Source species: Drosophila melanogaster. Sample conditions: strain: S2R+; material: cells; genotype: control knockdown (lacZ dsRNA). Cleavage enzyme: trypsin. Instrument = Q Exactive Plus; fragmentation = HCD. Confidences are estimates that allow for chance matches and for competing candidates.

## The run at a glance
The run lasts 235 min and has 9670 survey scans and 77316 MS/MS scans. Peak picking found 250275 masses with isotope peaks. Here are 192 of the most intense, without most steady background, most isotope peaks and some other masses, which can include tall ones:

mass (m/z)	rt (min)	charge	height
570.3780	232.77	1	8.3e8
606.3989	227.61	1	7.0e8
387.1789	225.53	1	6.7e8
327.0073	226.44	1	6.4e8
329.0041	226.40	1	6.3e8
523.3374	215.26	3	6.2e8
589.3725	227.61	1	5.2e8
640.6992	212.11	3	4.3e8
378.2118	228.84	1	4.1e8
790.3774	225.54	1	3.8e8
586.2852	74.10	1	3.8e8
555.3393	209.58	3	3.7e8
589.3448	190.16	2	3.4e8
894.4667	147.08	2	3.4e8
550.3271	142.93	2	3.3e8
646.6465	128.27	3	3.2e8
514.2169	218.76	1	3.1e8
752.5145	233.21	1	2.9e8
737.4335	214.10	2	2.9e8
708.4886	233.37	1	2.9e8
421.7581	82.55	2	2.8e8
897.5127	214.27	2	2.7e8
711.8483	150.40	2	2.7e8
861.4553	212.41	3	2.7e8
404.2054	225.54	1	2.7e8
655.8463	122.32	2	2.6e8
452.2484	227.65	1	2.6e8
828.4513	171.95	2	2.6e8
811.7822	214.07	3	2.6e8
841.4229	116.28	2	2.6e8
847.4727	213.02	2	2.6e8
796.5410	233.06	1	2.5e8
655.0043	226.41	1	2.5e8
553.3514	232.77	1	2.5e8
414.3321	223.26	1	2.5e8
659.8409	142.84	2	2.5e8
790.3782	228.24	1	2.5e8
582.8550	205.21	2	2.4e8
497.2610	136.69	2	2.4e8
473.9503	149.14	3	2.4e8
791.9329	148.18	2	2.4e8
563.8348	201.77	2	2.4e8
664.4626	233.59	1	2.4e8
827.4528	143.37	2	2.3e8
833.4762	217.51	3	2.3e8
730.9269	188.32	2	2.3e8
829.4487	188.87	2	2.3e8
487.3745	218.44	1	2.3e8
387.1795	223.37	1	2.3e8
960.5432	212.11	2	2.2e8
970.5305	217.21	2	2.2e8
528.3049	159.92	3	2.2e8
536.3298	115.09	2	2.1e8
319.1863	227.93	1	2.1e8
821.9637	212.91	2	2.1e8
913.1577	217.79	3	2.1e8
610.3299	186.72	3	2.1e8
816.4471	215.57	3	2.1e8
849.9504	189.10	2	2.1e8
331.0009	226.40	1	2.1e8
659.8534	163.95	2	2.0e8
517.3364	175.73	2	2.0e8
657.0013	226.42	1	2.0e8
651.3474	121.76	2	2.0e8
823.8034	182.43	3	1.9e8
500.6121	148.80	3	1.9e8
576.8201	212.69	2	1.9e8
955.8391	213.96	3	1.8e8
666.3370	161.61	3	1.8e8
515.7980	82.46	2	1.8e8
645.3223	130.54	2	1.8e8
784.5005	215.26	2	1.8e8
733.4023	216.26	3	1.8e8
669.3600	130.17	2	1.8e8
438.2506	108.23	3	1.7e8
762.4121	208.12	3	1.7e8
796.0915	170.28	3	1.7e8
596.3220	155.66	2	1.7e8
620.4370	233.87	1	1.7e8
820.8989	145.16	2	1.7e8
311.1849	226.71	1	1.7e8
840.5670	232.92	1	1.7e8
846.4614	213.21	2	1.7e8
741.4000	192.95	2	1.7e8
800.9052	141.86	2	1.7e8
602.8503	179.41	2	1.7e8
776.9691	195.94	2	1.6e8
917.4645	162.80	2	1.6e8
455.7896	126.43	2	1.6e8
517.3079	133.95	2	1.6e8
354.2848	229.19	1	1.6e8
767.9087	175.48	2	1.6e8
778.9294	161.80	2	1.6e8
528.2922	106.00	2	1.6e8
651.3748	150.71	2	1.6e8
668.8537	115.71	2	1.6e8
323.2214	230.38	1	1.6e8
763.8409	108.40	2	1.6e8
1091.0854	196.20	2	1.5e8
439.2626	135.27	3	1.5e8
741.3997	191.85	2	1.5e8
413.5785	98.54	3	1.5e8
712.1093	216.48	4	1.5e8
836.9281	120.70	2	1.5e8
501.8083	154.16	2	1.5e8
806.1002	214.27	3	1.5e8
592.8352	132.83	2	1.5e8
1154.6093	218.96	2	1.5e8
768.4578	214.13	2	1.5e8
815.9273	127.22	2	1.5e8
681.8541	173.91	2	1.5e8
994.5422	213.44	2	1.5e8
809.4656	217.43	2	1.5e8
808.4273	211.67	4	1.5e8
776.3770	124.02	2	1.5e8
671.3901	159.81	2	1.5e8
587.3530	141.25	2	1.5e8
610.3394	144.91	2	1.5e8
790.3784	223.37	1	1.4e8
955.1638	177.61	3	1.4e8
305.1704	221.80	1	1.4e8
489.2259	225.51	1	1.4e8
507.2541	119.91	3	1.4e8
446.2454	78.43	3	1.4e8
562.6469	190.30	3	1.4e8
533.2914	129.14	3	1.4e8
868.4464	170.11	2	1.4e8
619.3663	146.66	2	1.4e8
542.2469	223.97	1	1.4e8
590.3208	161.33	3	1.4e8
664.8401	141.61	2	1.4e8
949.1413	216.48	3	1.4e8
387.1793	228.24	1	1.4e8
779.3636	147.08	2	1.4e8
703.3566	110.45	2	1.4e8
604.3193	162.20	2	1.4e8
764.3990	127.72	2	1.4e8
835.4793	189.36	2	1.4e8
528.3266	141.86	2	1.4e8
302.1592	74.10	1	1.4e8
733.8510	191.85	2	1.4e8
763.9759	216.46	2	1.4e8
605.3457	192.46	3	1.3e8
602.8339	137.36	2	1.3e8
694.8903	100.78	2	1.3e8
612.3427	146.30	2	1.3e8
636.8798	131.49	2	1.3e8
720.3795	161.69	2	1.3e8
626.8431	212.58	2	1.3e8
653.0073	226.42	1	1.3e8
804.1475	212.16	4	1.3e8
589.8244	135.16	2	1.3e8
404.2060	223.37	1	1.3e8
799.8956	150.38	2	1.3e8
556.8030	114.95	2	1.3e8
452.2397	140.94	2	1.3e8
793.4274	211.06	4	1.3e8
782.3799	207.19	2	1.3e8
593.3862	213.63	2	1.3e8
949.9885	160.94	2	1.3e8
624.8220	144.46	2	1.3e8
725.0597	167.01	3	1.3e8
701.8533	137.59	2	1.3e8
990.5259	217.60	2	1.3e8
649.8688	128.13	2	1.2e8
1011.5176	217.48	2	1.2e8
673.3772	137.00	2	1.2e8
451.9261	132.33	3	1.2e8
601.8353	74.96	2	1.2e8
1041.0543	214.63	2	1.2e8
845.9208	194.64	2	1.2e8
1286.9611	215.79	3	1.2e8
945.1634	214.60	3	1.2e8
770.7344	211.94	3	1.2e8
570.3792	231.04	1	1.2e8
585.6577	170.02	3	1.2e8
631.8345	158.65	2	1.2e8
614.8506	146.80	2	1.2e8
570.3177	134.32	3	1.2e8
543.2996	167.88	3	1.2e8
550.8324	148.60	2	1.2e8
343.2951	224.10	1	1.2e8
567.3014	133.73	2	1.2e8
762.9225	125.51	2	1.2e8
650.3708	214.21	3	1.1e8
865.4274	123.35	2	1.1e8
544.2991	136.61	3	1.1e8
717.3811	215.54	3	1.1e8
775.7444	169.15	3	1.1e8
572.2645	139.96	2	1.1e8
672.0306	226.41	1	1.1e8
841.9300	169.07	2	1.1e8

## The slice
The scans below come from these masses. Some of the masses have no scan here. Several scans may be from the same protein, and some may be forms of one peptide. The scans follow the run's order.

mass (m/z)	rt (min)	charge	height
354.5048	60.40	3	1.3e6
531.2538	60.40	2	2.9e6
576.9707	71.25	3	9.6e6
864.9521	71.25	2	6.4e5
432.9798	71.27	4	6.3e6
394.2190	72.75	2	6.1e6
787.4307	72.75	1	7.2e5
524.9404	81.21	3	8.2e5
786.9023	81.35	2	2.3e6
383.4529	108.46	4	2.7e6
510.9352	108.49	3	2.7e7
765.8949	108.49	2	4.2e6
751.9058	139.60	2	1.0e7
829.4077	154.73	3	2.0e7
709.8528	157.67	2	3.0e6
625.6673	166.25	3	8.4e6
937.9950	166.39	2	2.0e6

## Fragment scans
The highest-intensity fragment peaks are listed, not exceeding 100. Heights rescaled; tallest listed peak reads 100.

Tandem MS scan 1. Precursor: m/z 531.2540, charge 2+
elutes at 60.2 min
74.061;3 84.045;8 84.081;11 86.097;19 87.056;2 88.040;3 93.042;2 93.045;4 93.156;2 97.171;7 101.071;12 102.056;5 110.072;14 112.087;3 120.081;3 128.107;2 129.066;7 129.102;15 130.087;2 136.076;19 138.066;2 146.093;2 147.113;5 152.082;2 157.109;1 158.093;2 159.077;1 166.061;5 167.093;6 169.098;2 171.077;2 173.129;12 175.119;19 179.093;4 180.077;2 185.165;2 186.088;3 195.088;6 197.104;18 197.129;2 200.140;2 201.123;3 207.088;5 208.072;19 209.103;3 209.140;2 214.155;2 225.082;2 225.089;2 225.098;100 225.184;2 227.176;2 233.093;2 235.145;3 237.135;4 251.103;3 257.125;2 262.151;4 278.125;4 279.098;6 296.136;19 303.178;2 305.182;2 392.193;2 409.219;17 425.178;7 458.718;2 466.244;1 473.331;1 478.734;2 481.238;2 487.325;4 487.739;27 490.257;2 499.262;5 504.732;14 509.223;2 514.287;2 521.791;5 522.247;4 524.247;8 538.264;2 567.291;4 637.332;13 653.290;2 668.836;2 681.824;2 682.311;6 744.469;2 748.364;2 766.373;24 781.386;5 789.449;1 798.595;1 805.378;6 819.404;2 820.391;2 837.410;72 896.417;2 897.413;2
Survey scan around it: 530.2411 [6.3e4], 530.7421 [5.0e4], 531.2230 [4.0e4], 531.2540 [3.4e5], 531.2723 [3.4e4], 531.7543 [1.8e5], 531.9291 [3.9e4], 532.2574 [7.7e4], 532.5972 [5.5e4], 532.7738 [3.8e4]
Peak labels:
mz,ion
84.045,imm(E-H2O)
86.097,imm(L/I)
88.040,imm(D)
102.056,imm(E)
110.072,imm(H)
112.087,imm(R-NH3)
120.081,imm(F)
157.109,y1-H2O
158.093,y1-NH3
175.119,y1
197.104,a2
207.088,b2-H2O
209.103,int. HA
225.098,b2
262.151,y2
278.125,b3-H2O
296.136,b3
392.193,y3-NH3
409.219,y3
425.178,b4
478.734,y8-H2O++
487.739,y8++
522.247,parent-H2O++
524.247,y4
538.264,b5
637.332,y5
653.290,b6
748.364,y6-H2O
766.373,y6
819.404,y7-H2O
820.391,y7-NH3
837.410,y7
Call: SHAEIDFSR
Estimated probability: 0.99
Source protein: FI04003p (CG1371-RA, B9EQR0)

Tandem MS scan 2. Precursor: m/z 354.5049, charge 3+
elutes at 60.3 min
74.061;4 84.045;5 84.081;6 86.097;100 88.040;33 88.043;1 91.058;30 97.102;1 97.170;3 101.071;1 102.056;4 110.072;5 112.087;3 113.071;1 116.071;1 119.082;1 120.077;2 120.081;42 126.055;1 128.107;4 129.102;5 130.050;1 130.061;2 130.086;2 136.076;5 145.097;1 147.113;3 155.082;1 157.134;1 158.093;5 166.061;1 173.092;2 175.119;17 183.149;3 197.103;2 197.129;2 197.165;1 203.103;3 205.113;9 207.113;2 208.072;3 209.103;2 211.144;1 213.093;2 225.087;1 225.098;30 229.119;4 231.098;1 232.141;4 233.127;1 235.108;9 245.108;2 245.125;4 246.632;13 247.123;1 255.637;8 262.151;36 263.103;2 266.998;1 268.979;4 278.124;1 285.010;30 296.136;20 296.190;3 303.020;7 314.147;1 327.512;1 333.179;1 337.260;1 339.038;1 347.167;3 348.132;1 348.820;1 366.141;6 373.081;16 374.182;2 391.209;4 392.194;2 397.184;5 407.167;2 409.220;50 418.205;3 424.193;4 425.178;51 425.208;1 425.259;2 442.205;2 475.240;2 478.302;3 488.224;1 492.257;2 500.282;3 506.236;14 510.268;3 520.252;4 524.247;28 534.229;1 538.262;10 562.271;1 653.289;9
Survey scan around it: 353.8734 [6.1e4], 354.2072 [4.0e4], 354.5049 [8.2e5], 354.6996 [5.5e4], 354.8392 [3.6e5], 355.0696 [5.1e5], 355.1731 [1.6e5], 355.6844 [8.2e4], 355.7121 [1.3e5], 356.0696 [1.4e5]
The same neutral mass as scan 1, at another charge and at about the same time. The peaks in common include that scan's b3, b4, b5, b6, y1, y2, y3 and y4.
Peak labels:
mz,ion
84.045,imm(E-H2O)
86.097,imm(L/I)
88.040,imm(D)
102.056,imm(E)
110.072,imm(H)
112.087,imm(R-NH3)
120.081,imm(F)
158.093,y1-NH3
175.119,y1
197.103,a2
205.113,y3++
207.113,int. FS-CO
209.103,int. HA
213.093,b4++
225.098,b2
229.119,int. ID
235.108,int. FS
245.125,y2-NH3
262.151,y2
263.103,int. DF
278.124,b3-H2O
296.136,b3
391.209,y3-H2O
392.194,y3-NH3
397.184,a4
407.167,b4-H2O
409.220,y3
425.178,b4
506.236,y4-H2O
510.268,a5
520.252,b5-H2O
524.247,y4
538.262,b5
653.289,b6
Call: SHAEIDFSR
Estimated probability: 0.99
Source protein: FI04003p (CG1371-RA, B9EQR0)

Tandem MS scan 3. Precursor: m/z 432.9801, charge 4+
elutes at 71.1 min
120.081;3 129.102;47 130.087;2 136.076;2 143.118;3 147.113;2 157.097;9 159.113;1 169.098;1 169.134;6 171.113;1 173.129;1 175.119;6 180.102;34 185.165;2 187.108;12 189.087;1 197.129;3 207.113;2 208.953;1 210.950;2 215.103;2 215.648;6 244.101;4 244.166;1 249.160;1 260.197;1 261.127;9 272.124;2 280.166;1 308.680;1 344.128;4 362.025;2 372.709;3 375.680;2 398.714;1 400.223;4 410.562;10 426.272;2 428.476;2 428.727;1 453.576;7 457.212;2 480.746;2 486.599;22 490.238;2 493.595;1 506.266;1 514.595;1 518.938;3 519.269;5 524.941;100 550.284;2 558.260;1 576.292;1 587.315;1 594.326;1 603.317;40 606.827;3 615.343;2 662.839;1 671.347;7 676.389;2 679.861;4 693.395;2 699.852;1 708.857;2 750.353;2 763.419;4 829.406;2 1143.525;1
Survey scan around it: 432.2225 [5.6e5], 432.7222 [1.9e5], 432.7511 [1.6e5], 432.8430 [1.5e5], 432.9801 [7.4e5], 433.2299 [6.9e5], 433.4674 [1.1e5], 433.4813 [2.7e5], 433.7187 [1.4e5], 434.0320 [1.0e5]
Peak labels:
mz,ion
129.102,a2
157.097,b2
175.119,y1
187.108,int. VD-CO
215.103,int. VD
215.648,y3++
272.124,b3
280.166,y4++
308.680,y5++
372.709,y6++
410.562,y10+++
428.476,parent-H2O++++
428.727,b8++
453.576,y11+++
480.746,y8++
486.599,y12+++
518.938,b14+++
524.941,y13+++
550.284,y9-NH3++
606.827,y10-NH3++
615.343,y10++
671.347,y11-NH3++
679.861,y11++
699.852,b13++
Call: GVDVELRSEQGEVRR
Estimated probability: 0.99
Source protein: FI04003p (CG1371-RA, B9EQR0)

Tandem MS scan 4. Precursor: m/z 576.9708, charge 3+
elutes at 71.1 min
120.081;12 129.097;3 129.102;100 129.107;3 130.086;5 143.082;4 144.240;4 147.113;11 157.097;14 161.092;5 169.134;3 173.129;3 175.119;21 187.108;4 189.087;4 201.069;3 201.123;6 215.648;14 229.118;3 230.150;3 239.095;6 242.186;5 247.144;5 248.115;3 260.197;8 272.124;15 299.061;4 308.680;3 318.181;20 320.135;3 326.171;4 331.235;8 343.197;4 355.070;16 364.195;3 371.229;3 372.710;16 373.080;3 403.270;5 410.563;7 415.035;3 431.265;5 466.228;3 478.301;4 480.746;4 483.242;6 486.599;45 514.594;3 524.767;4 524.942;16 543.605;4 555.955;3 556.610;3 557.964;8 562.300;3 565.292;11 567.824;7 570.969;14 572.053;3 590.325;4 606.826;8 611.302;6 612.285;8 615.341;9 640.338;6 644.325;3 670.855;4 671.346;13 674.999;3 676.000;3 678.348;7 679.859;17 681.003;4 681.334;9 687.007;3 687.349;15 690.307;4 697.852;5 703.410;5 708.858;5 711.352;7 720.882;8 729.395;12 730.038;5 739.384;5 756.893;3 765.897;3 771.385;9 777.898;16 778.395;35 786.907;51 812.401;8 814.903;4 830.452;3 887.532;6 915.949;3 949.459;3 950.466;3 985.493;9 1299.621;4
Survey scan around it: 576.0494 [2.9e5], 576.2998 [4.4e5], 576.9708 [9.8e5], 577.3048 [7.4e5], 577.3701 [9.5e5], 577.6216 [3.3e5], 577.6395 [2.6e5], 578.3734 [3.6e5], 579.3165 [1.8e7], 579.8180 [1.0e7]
Same neutral mass as scan 3, in a different charge state and at about the same time. Shared peaks include that scan's y3++, y5++, y6++, y8++, y10++, y11++, y12+++ and y13+++.
Peak labels:
mz,ion
129.102,a2
157.097,b2
175.119,y1
201.123,int. VE-CO
215.648,y3++
229.118,int. VE
272.124,b3
308.680,y5++
364.195,y6-NH3++
372.710,y6++
480.746,y8++
486.599,y12+++
524.942,y13+++
557.964,y14+++
570.969,parent-H2O+++
606.826,y10-NH3++
615.341,y10++
670.855,y11-H2O++
671.346,y11-NH3++
679.859,y11++
720.882,y12-NH3++
729.395,y12++
777.898,b14++
778.395,y13-NH3++
786.907,y13++
985.493,b9
1299.621,b12
Call: GVDVELRSEQGEVRR
Estimated probability: 0.99
Source protein: FI04003p (CG1371-RA, B9EQR0)

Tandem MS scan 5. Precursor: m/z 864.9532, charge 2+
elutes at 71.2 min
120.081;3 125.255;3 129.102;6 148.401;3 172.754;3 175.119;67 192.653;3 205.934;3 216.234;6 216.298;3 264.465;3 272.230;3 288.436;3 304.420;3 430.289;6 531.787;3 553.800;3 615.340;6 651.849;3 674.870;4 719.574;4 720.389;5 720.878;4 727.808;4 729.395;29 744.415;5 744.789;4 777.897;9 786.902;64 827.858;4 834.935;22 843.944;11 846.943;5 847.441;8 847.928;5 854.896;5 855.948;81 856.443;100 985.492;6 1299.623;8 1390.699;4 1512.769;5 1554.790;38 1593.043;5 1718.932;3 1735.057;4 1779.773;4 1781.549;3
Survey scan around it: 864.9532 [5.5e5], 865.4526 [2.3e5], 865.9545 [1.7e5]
Same neutral mass as scan 4, in a different charge state and at about the same time. Recurring here: that scan's b9, b12, b14++, y1, y10++, y12++ and y13++.
Peak labels:
mz,ion
129.102,a2
175.119,y1
430.289,y3
615.340,y10++
720.389,y12-H2O++
720.878,y12-NH3++
729.395,y12++
744.415,y6
777.897,b14++
786.902,y13++
855.948,parent-H2O++
856.443,parent-H2O++ 13C
985.492,b9
1299.623,b12
1554.790,b14
Call: GVDVELRSEQGEVRR
Estimated probability: 0.98
Source protein: FI04003p (CG1371-RA, B9EQR0)

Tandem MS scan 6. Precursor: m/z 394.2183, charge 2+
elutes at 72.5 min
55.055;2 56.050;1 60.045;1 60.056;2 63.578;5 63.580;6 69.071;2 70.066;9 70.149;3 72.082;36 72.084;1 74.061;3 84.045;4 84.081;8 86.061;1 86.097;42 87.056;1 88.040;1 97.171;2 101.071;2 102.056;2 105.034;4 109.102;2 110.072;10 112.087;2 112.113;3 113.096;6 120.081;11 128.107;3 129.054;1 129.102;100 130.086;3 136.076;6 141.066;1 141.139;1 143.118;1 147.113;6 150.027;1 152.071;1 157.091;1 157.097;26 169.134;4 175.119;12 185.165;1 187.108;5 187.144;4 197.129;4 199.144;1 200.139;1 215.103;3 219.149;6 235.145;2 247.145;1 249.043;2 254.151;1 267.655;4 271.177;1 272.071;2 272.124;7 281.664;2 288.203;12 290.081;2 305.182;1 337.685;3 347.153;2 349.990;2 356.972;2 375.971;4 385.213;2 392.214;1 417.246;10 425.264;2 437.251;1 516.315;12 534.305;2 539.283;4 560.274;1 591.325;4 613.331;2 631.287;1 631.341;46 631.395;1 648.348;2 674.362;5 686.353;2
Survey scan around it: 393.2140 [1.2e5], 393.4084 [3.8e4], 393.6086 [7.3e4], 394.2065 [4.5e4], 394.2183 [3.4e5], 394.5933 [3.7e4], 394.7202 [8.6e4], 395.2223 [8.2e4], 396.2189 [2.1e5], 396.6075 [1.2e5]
Against scan 4, the neutral mass is about 941.47 Da lighter. Recurring here: that scan's b2, b3 and y1.
Peak labels:
mz,ion
72.082,imm(V)
84.045,imm(E-H2O)
86.097,imm(L/I)
88.040,imm(D)
102.056,imm(E)
112.087,imm(R-NH3)
129.102,a2
157.097,b2
175.119,y1
187.108,int. VD-CO
215.103,int. VD
271.177,y2-NH3
272.124,b3
288.203,y2
385.213,parent-H2O++
417.246,y3
516.315,y4
613.331,y5-H2O
631.341,y5
Call: GVDVELR
Estimated probability: 0.95
Source protein: FI04003p (CG1371-RA, B9EQR0)

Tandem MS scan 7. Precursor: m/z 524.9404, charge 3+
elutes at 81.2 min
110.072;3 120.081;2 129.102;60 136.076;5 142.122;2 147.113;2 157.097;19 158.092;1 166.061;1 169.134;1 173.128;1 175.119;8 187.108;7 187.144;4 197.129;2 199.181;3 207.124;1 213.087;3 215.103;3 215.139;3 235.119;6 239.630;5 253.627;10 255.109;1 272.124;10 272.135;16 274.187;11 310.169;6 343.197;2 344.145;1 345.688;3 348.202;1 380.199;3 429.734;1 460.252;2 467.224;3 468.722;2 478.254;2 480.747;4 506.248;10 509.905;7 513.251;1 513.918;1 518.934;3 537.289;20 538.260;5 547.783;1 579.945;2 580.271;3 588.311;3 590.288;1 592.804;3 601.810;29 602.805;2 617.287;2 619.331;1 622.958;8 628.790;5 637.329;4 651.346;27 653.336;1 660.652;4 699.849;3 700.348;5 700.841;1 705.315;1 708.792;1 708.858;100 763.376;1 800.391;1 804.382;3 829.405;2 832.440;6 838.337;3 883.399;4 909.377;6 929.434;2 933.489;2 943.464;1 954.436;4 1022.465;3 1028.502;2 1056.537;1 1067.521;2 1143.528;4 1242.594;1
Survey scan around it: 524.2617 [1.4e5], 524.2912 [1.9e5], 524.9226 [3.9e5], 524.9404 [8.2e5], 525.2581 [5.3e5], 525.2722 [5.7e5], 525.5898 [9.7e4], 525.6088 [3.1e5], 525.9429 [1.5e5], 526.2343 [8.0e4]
Compared with scan 4, this peptide measures about 156.09 Da lighter. Shared peaks include scan 4's b2, b3 and y1. Shifted by that mass, divided by the ion's charge: that scan's b14++ to 699.849 (b13++ here), y10++ to 537.289 (y9++ here), y11++ to 601.810 (y10++ here), y12++ to 651.346 (y11++ here), y13++ to 708.858 (y12++ here).
Peak labels:
mz,ion
129.102,a2
157.097,b2
158.092,y1-NH3
175.119,y1
187.108,int. VD-CO
215.103,int. VD
272.124,b3
274.187,y2
344.145,int. DVE
460.252,y4
480.747,y8++
518.934,parent-H2O+++
537.289,y9++
588.311,y5
592.804,y10-H2O++
601.810,y10++
651.346,y11++
699.849,b13++
700.348,y12-NH3++
708.858,y12++
804.382,y7
943.464,y8-NH3
1056.537,y9-NH3
Call: GVDVELRSEQGEVR
Estimated probability: 0.90
Source protein: FI04003p (CG1371-RA, B9EQR0)

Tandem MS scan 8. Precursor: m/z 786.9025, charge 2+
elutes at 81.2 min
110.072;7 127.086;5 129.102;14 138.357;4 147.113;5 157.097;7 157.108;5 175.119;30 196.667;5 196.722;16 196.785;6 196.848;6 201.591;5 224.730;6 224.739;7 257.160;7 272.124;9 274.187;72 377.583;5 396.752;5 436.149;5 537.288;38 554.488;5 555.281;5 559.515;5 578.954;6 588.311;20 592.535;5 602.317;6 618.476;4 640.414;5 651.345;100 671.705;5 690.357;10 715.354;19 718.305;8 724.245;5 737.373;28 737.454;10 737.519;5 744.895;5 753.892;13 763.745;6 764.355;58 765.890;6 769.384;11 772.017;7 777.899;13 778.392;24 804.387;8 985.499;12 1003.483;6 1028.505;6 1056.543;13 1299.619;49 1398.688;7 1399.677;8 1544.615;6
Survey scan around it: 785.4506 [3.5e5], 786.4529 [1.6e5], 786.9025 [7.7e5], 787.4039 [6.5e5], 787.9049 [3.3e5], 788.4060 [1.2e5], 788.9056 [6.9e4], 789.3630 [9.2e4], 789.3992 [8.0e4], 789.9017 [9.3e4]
Same neutral mass as scan 7, at another charge and at about the same time. Shared peaks include that scan's b2, b3, y1, y2, y5, y7, y9++ and y11++.
Peak labels:
mz,ion
129.102,a2
157.097,b2
157.108,y1-H2O
175.119,y1
257.160,y2-NH3
272.124,b3
274.187,y2
537.288,y9++
588.311,y5
651.345,y11++
777.899,parent-H2O++
778.392,parent-NH3++
804.387,y7
985.499,b9
1056.543,y9-NH3
1299.619,b12
1398.688,b13
1399.677,y12-NH3
Call: GVDVELRSEQGEVR
Estimated probability: 0.99
Source protein: FI04003p (CG1371-RA, B9EQR0)

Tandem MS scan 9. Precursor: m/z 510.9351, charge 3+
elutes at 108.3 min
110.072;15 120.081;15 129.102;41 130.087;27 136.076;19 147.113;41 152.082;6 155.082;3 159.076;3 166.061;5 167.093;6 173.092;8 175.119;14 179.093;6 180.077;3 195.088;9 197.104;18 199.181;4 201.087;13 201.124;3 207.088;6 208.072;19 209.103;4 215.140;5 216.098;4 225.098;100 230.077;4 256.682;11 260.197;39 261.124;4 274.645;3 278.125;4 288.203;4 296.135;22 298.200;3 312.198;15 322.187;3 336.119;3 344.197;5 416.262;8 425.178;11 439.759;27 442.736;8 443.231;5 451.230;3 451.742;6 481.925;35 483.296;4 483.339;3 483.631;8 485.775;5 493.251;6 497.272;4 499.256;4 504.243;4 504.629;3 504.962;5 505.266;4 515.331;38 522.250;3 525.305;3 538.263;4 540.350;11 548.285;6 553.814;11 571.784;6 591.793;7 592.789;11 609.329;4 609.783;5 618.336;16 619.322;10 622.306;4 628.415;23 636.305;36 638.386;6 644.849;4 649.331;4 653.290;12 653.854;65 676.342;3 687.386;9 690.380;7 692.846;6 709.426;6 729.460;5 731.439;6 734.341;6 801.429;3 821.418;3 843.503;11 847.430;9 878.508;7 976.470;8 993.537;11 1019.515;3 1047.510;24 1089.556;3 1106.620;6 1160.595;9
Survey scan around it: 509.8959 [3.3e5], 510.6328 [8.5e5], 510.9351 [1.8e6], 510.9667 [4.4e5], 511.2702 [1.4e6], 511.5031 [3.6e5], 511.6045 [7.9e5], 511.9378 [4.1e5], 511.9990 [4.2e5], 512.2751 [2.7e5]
Relative to scan 1, the neutral mass is about 469.29 Da heavier. Recurring here: scan 1's b2, b3, b4, b5 and b6. Shifted by that mass: that scan's y2 to 731.439 (y6 here), y3 to 878.508 (y7 here), y4 to 993.537 (y8 here), y5 to 1106.620 (y9 here).
Peak labels:
mz,ion
110.072,imm(H)
120.081,imm(F)
129.102,y1-H2O
130.087,y1-NH3
147.113,y1
173.092,int. AE-CO
197.104,a2
201.087,int. AE
207.088,b2-H2O
209.103,int. HA
225.098,b2
260.197,y2
278.125,b3-H2O
296.135,b3
425.178,b4
439.759,y7++
451.230,int. HAEI
481.925,y12+++
497.272,y8++
522.250,b9++
538.263,b5
553.814,y9++
571.784,b10++
609.329,y10-H2O++
618.336,y10++
636.305,b11++
644.849,y11-H2O++
653.290,b6
653.854,y11++
692.846,b12++
731.439,y6
878.508,y7
993.537,y8
1106.620,y9
Call: SHAEIDFSRVEIK
Estimated probability: 0.99
Source protein: FI04003p (CG1371-RA, B9EQR0)

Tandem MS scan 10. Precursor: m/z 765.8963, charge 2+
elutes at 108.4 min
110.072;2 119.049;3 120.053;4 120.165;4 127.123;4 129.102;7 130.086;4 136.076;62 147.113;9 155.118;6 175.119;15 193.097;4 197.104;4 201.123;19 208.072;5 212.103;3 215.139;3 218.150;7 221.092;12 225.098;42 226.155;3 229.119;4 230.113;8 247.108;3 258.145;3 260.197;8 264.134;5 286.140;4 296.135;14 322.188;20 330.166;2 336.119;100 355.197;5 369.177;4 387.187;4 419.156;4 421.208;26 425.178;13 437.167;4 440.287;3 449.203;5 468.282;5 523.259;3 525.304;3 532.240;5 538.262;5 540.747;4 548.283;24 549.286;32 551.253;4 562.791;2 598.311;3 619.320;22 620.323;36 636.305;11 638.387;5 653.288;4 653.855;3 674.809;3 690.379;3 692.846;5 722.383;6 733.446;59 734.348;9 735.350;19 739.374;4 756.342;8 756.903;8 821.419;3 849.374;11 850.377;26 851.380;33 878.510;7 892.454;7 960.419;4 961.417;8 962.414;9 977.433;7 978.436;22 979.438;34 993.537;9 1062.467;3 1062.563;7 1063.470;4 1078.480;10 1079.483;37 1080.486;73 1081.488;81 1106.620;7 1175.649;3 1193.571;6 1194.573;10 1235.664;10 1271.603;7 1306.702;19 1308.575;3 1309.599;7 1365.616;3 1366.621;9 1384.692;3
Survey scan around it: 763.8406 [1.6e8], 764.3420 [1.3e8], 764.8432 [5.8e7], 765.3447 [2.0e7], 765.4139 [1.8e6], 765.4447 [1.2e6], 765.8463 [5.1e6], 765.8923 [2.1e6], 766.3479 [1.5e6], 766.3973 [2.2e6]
The same neutral mass as scan 9, in a different charge state and at about the same time. Recurring here: scan 9's b11++, b12++, y1, y2, y7, y8, y9 and y11++.
Peak labels:
mz,ion
110.072,imm(H)
129.102,y1-H2O
130.086,y1-NH3
147.113,y1
197.104,a2
225.098,b2
260.197,y2
296.135,b3
425.178,b4
538.262,b5
636.305,b11++
653.288,b6
653.855,y11++
692.846,b12++
722.383,y12++
878.510,y7
993.537,y8
1106.620,y9
1235.664,y10
1271.603,b11
1306.702,y11
1384.692,b12
Call: SHAEIDFSRVEIK
Estimated probability: 0.99
Source protein: FI04003p (CG1371-RA, B9EQR0)

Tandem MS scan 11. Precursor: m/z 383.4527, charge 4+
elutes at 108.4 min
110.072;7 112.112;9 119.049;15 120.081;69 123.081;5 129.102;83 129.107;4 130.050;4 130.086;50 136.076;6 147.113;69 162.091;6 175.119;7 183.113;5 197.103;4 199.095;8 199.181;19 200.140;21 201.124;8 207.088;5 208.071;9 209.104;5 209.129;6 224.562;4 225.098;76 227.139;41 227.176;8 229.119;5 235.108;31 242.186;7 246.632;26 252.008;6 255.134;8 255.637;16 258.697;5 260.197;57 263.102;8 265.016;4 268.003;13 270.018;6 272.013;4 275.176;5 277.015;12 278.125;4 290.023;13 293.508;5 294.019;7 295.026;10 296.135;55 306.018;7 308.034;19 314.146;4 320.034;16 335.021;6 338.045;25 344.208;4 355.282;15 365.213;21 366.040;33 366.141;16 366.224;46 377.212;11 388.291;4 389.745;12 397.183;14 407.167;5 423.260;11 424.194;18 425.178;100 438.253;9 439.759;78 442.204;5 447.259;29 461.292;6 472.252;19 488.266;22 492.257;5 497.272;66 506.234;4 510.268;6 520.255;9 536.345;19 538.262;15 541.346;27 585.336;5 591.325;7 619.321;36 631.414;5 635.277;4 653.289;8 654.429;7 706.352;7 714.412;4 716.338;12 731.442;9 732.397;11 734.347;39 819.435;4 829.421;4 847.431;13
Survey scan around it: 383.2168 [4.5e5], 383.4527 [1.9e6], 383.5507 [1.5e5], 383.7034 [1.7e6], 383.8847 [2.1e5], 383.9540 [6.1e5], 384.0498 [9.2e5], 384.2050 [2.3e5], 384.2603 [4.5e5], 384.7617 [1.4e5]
Same neutral mass as scan 9, at another charge and at about the same time. Recurring here: scan 9's b4, b5, b6, y1, y2, y6, y7++ and y8++.
Peak labels:
mz,ion
110.072,imm(H)
120.081,imm(F)
129.102,y1-H2O
130.086,y1-NH3
147.113,y1
197.103,a2
201.124,int. ID-CO
207.088,b2-H2O
209.104,int. HA
225.098,b2
229.119,int. ID
235.108,int. FS
242.186,y2-H2O
260.197,y2
263.102,int. DF
278.125,b3-H2O
293.508,y7+++
296.135,b3
366.224,y6++
397.183,a4
407.167,b4-H2O
425.178,b4
439.759,y7++
472.252,int. SRVE
488.266,y8-H2O++
497.272,y8++
506.234,int. DFSR
510.268,a5
520.255,b5-H2O
538.262,b5
635.277,b6-H2O
653.289,b6
714.412,y6-NH3
731.442,y6
Call: SHAEIDFSRVEIK
Estimated probability: 0.99
Source protein: FI04003p (CG1371-RA, B9EQR0)

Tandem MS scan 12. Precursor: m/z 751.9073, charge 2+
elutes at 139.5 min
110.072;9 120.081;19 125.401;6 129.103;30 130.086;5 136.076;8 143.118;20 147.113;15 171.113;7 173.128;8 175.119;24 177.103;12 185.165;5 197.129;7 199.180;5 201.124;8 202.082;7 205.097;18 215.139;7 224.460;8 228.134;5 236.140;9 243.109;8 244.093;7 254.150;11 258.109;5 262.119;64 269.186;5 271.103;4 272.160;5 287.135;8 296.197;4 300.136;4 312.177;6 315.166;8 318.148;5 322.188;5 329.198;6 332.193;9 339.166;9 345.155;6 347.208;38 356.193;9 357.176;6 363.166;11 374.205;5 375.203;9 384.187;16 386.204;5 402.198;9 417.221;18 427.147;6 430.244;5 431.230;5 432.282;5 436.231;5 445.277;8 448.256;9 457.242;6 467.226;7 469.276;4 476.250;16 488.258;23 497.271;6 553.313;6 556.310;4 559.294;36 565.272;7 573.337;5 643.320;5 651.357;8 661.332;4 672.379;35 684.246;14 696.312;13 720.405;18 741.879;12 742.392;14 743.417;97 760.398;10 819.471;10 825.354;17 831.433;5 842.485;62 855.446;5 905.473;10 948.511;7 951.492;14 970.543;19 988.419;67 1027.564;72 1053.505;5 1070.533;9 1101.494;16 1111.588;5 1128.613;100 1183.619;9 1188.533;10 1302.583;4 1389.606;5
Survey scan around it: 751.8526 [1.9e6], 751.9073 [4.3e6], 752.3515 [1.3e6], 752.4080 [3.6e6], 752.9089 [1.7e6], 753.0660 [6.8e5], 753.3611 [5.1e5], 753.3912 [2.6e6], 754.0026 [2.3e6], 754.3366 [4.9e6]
Peak labels:
mz,ion
120.081,imm(F)
143.118,int. GI-CO
171.113,int. GI
175.119,y1
177.103,a2
197.129,int. IT-H2O
205.097,b2
215.139,int. IT
228.134,int. QV
243.109,int. AGGG
254.150,int. GIT-H2O
262.119,b3
272.160,int. GIT
287.135,int. TGQ
347.208,a4
356.193,int. GQVA
375.203,b4
386.204,int. TGQV
417.221,y5
448.256,a5
476.250,b5
488.258,y6
559.294,y7
643.320,b7-H2O
661.332,b7
672.379,y8
742.392,b8-H2O
743.417,y9
760.398,b8
831.433,b9
842.485,y10
970.543,y11
1027.564,y12
1111.588,y13-NH3
1128.613,y13
1183.619,b14-NH3
Call: GFGITGQVALAAGGGAR
Estimated probability: 0.99
Source protein: FI04003p (CG1371-RA, B9EQR0)

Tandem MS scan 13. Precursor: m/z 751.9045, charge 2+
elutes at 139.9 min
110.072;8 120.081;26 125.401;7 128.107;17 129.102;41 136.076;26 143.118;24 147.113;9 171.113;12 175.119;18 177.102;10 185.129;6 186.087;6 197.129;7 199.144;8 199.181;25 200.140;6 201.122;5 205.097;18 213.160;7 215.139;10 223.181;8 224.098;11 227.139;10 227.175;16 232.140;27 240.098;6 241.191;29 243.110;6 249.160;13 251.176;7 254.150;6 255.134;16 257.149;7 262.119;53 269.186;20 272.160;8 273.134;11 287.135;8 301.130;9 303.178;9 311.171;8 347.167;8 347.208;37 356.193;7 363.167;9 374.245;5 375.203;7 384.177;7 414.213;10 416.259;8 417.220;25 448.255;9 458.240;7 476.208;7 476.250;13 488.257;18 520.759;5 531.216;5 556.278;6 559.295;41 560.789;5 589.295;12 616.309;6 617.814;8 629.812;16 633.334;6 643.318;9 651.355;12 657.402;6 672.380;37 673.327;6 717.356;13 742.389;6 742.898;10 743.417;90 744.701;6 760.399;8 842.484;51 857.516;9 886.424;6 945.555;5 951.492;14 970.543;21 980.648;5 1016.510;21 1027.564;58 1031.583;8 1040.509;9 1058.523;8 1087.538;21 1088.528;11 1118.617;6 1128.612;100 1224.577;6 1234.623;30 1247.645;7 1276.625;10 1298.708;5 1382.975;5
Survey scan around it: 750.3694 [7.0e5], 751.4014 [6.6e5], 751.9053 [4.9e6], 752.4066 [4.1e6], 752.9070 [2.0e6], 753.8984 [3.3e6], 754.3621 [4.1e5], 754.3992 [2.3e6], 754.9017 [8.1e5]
Same precursor as scan 12 and at about the same time. The peaks in common include that scan's y6, y7, y8, y9, y10, y11, y12 and y13.
Peak labels:
mz,ion
120.081,imm(F)
143.118,int. GI-CO
171.113,int. GI
175.119,y1
177.102,a2
185.129,int. AL
186.087,int. GQ
197.129,int. IT-H2O
205.097,b2
215.139,int. IT
243.110,int. AGGG
254.150,int. GIT-H2O
262.119,b3
272.160,int. GIT
287.135,int. TGQ
303.178,y3
347.208,a4
356.193,int. GQVA
375.203,b4
417.220,y5
448.255,a5
458.240,b5-H2O
476.250,b5
488.257,y6
559.295,y7
643.318,b7-H2O
672.380,y8
742.389,b8-H2O
742.898,parent-H2O++
743.417,y9
760.399,b8
842.484,y10
970.543,y11
1027.564,y12
1128.612,y13
1298.708,y15
Call: GFGITGQVALAAGGGAR
Estimated probability: 0.99
Source protein: FI04003p (CG1371-RA, B9EQR0)

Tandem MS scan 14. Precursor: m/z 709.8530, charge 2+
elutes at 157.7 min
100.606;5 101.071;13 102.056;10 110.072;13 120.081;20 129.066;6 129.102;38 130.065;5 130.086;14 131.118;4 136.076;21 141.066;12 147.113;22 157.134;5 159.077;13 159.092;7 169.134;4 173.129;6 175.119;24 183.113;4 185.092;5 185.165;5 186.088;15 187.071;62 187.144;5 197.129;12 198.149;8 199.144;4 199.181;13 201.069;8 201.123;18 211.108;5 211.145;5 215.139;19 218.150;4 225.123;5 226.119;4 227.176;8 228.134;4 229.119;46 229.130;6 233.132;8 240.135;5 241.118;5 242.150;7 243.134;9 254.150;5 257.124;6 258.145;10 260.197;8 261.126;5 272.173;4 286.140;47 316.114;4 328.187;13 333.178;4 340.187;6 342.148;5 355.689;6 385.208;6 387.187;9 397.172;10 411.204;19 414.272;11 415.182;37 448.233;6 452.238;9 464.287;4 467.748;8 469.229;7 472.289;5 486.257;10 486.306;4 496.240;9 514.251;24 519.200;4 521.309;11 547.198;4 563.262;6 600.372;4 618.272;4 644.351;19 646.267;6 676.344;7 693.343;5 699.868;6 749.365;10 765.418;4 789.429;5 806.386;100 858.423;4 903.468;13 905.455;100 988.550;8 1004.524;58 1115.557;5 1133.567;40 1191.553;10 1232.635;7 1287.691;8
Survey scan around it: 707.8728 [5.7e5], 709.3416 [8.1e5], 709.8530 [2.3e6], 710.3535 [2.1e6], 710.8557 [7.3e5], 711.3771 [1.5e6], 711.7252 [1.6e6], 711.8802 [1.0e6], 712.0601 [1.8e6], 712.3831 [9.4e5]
Peak labels:
mz,ion
102.056,imm(E)
120.081,imm(F)
129.102,y1-H2O
130.086,y1-NH3
147.113,y1
159.077,a2
187.071,b2
199.144,int. VV
201.123,int. EV-CO
211.108,int. EV-H2O
229.119,int. EV
258.145,a3
260.197,y2
286.140,b3
328.187,int. VEV
385.208,int. EVVG
387.187,a4
397.172,b4-H2O
415.182,b4
464.287,y4
486.257,a5
496.240,b5-H2O
514.251,b5
521.309,y5
749.365,y6
806.386,y7
905.455,y8
1004.524,y9
1115.557,y10-H2O
1133.567,y10
1232.635,y11
Call: GEVEVVGC(nem)GGFIK
Estimated probability: 0.99
Source protein: FI04003p (CG1371-RA, B9EQR0)

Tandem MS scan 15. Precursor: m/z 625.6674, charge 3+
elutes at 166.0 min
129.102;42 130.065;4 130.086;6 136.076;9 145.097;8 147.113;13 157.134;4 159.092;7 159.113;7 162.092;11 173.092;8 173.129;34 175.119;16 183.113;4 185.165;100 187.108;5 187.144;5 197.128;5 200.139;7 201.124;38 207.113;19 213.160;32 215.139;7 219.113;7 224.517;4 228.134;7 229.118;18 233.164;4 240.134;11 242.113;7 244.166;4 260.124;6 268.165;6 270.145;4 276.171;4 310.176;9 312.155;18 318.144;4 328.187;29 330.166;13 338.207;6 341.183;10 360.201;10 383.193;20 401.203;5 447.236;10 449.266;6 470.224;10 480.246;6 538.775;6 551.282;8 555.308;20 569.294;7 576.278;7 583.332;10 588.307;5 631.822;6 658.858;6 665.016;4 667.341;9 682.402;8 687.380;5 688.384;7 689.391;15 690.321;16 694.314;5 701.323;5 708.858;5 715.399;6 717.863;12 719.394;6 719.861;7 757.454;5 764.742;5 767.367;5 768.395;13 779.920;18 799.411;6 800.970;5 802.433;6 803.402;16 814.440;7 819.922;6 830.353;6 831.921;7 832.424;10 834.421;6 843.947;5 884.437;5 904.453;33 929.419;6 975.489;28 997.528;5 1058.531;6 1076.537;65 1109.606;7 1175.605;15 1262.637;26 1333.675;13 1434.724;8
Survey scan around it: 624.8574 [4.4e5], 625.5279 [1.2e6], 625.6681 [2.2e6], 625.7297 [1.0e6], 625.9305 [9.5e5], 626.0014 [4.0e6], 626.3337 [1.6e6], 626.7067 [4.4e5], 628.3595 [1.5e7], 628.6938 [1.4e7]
Peak labels:
mz,ion
129.102,y1-H2O
130.086,y1-NH3
136.076,imm(Y)
145.097,int. TA-CO
147.113,y1
159.113,int. SV-CO
173.092,int. TA
173.129,int. VT-CO
183.113,int. VT-H2O
185.165,a2
187.108,int. SV
187.144,int. IT-CO
197.128,int. IT-H2O
200.139,int. LN-CO
201.124,int. VT
213.160,b2
215.139,int. IT
228.134,int. LN
229.118,int. DI
242.113,int. TAS-H2O
260.124,int. TAS
310.176,y2
312.155,int. DIT-H2O
328.187,b3
330.166,int. DIT
401.203,int. DITA
447.236,y3
538.775,y9++
576.278,y4
588.307,y10++
631.822,y11++
667.341,y12++
690.321,y5
708.858,y13-H2O++
717.863,y13++
803.402,y6
831.921,y15++
832.424,y15++ 13C
904.453,y7
975.489,y8
1058.531,y9-H2O
1076.537,y9
1175.605,y10
1262.637,y11
1333.675,y12
1434.724,y13
Call: IVDITASVTATLNEHYK
Estimated probability: 0.99
Source protein: a variant or close relative of FI04003p (CG1371-RA, B9EQR0)

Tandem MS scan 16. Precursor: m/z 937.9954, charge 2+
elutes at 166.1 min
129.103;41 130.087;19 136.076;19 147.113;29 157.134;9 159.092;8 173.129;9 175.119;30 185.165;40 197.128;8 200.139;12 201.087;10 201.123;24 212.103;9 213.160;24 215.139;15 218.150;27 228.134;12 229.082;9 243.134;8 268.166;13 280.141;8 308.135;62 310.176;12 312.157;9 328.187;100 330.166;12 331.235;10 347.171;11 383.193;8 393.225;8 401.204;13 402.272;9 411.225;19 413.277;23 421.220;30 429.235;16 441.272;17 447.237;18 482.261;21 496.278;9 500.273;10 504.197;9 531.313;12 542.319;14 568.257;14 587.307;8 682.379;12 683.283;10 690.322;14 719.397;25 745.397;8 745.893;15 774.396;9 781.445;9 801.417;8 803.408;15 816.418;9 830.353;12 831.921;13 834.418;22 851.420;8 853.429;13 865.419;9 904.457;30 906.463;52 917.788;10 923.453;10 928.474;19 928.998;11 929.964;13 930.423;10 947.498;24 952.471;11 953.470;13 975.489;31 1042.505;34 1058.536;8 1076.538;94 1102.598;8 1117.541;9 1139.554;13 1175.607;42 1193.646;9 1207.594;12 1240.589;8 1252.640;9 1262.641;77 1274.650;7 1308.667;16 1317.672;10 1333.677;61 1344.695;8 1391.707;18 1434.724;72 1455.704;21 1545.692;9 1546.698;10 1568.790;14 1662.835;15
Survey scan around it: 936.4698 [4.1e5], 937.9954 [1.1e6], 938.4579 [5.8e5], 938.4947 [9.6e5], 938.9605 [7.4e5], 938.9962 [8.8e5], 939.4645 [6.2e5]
Same neutral mass as scan 15, at another charge and at about the same time. Shared peaks include scan 15's y7, y8, y9, y10, y11, y12, y13 and y15++.
Peak labels:
mz,ion
129.103,y1-H2O
130.087,y1-NH3
136.076,imm(Y)
147.113,y1
173.129,int. VT-CO
185.165,a2
197.128,int. IT-H2O
200.139,int. LN-CO
201.123,int. VT
213.160,b2
215.139,int. IT
228.134,int. LN
310.176,y2
312.157,int. DIT-H2O
328.187,b3
330.166,int. DIT
401.204,int. DITA
413.277,a4
429.235,int. VDIT
441.272,b4
447.237,y3
542.319,b5
682.379,b7-H2O
690.322,y5
781.445,b8-H2O
803.408,y6
831.921,y15++
904.457,y7
928.998,parent-H2O++
975.489,y8
1058.536,y9-H2O
1076.538,y9
1175.607,y10
1262.641,y11
1333.677,y12
1434.724,y13
1662.835,y15
Call: IVDITASVTATLNEHYK
Estimated probability: 0.99
Source protein: a variant or close relative of FI04003p (CG1371-RA, B9EQR0)

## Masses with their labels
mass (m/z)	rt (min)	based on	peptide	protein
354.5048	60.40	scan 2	SHAEIDFSR	FI04003p (B9EQR0)
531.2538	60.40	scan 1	SHAEIDFSR	FI04003p (B9EQR0)
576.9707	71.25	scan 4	GVDVELRSEQGEVRR	FI04003p (B9EQR0)
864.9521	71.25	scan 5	GVDVELRSEQGEVRR	FI04003p (B9EQR0)
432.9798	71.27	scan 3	GVDVELRSEQGEVRR	FI04003p (B9EQR0)
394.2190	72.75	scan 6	GVDVELR	FI04003p (B9EQR0)
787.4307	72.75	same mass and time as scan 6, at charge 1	GVDVELR	FI04003p (B9EQR0)
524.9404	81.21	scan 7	GVDVELRSEQGEVR	FI04003p (B9EQR0)
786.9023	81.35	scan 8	GVDVELRSEQGEVR	FI04003p (B9EQR0)
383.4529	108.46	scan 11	SHAEIDFSRVEIK	FI04003p (B9EQR0)
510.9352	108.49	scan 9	SHAEIDFSRVEIK	FI04003p (B9EQR0)
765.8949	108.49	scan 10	SHAEIDFSRVEIK	FI04003p (B9EQR0)
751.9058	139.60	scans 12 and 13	GFGITGQVALAAGGGAR	FI04003p (B9EQR0)
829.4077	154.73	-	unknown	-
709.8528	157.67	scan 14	GEVEVVGC(nem)GGFIK	FI04003p (B9EQR0)
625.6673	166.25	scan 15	IVDITASVTATLNEHYK	a variant or close relative of FI04003p (B9EQR0)
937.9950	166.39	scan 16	IVDITASVTATLNEHYK	a variant or close relative of FI04003p (B9EQR0)

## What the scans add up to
- Scans 1, 2, 3, 4, 5, 6, 7, 8, 9, 10, 11, 12, 13, 14, 15 and 16: 8 peptides of FI04003p (CG1371-RA, B9EQR0) or of its close relatives.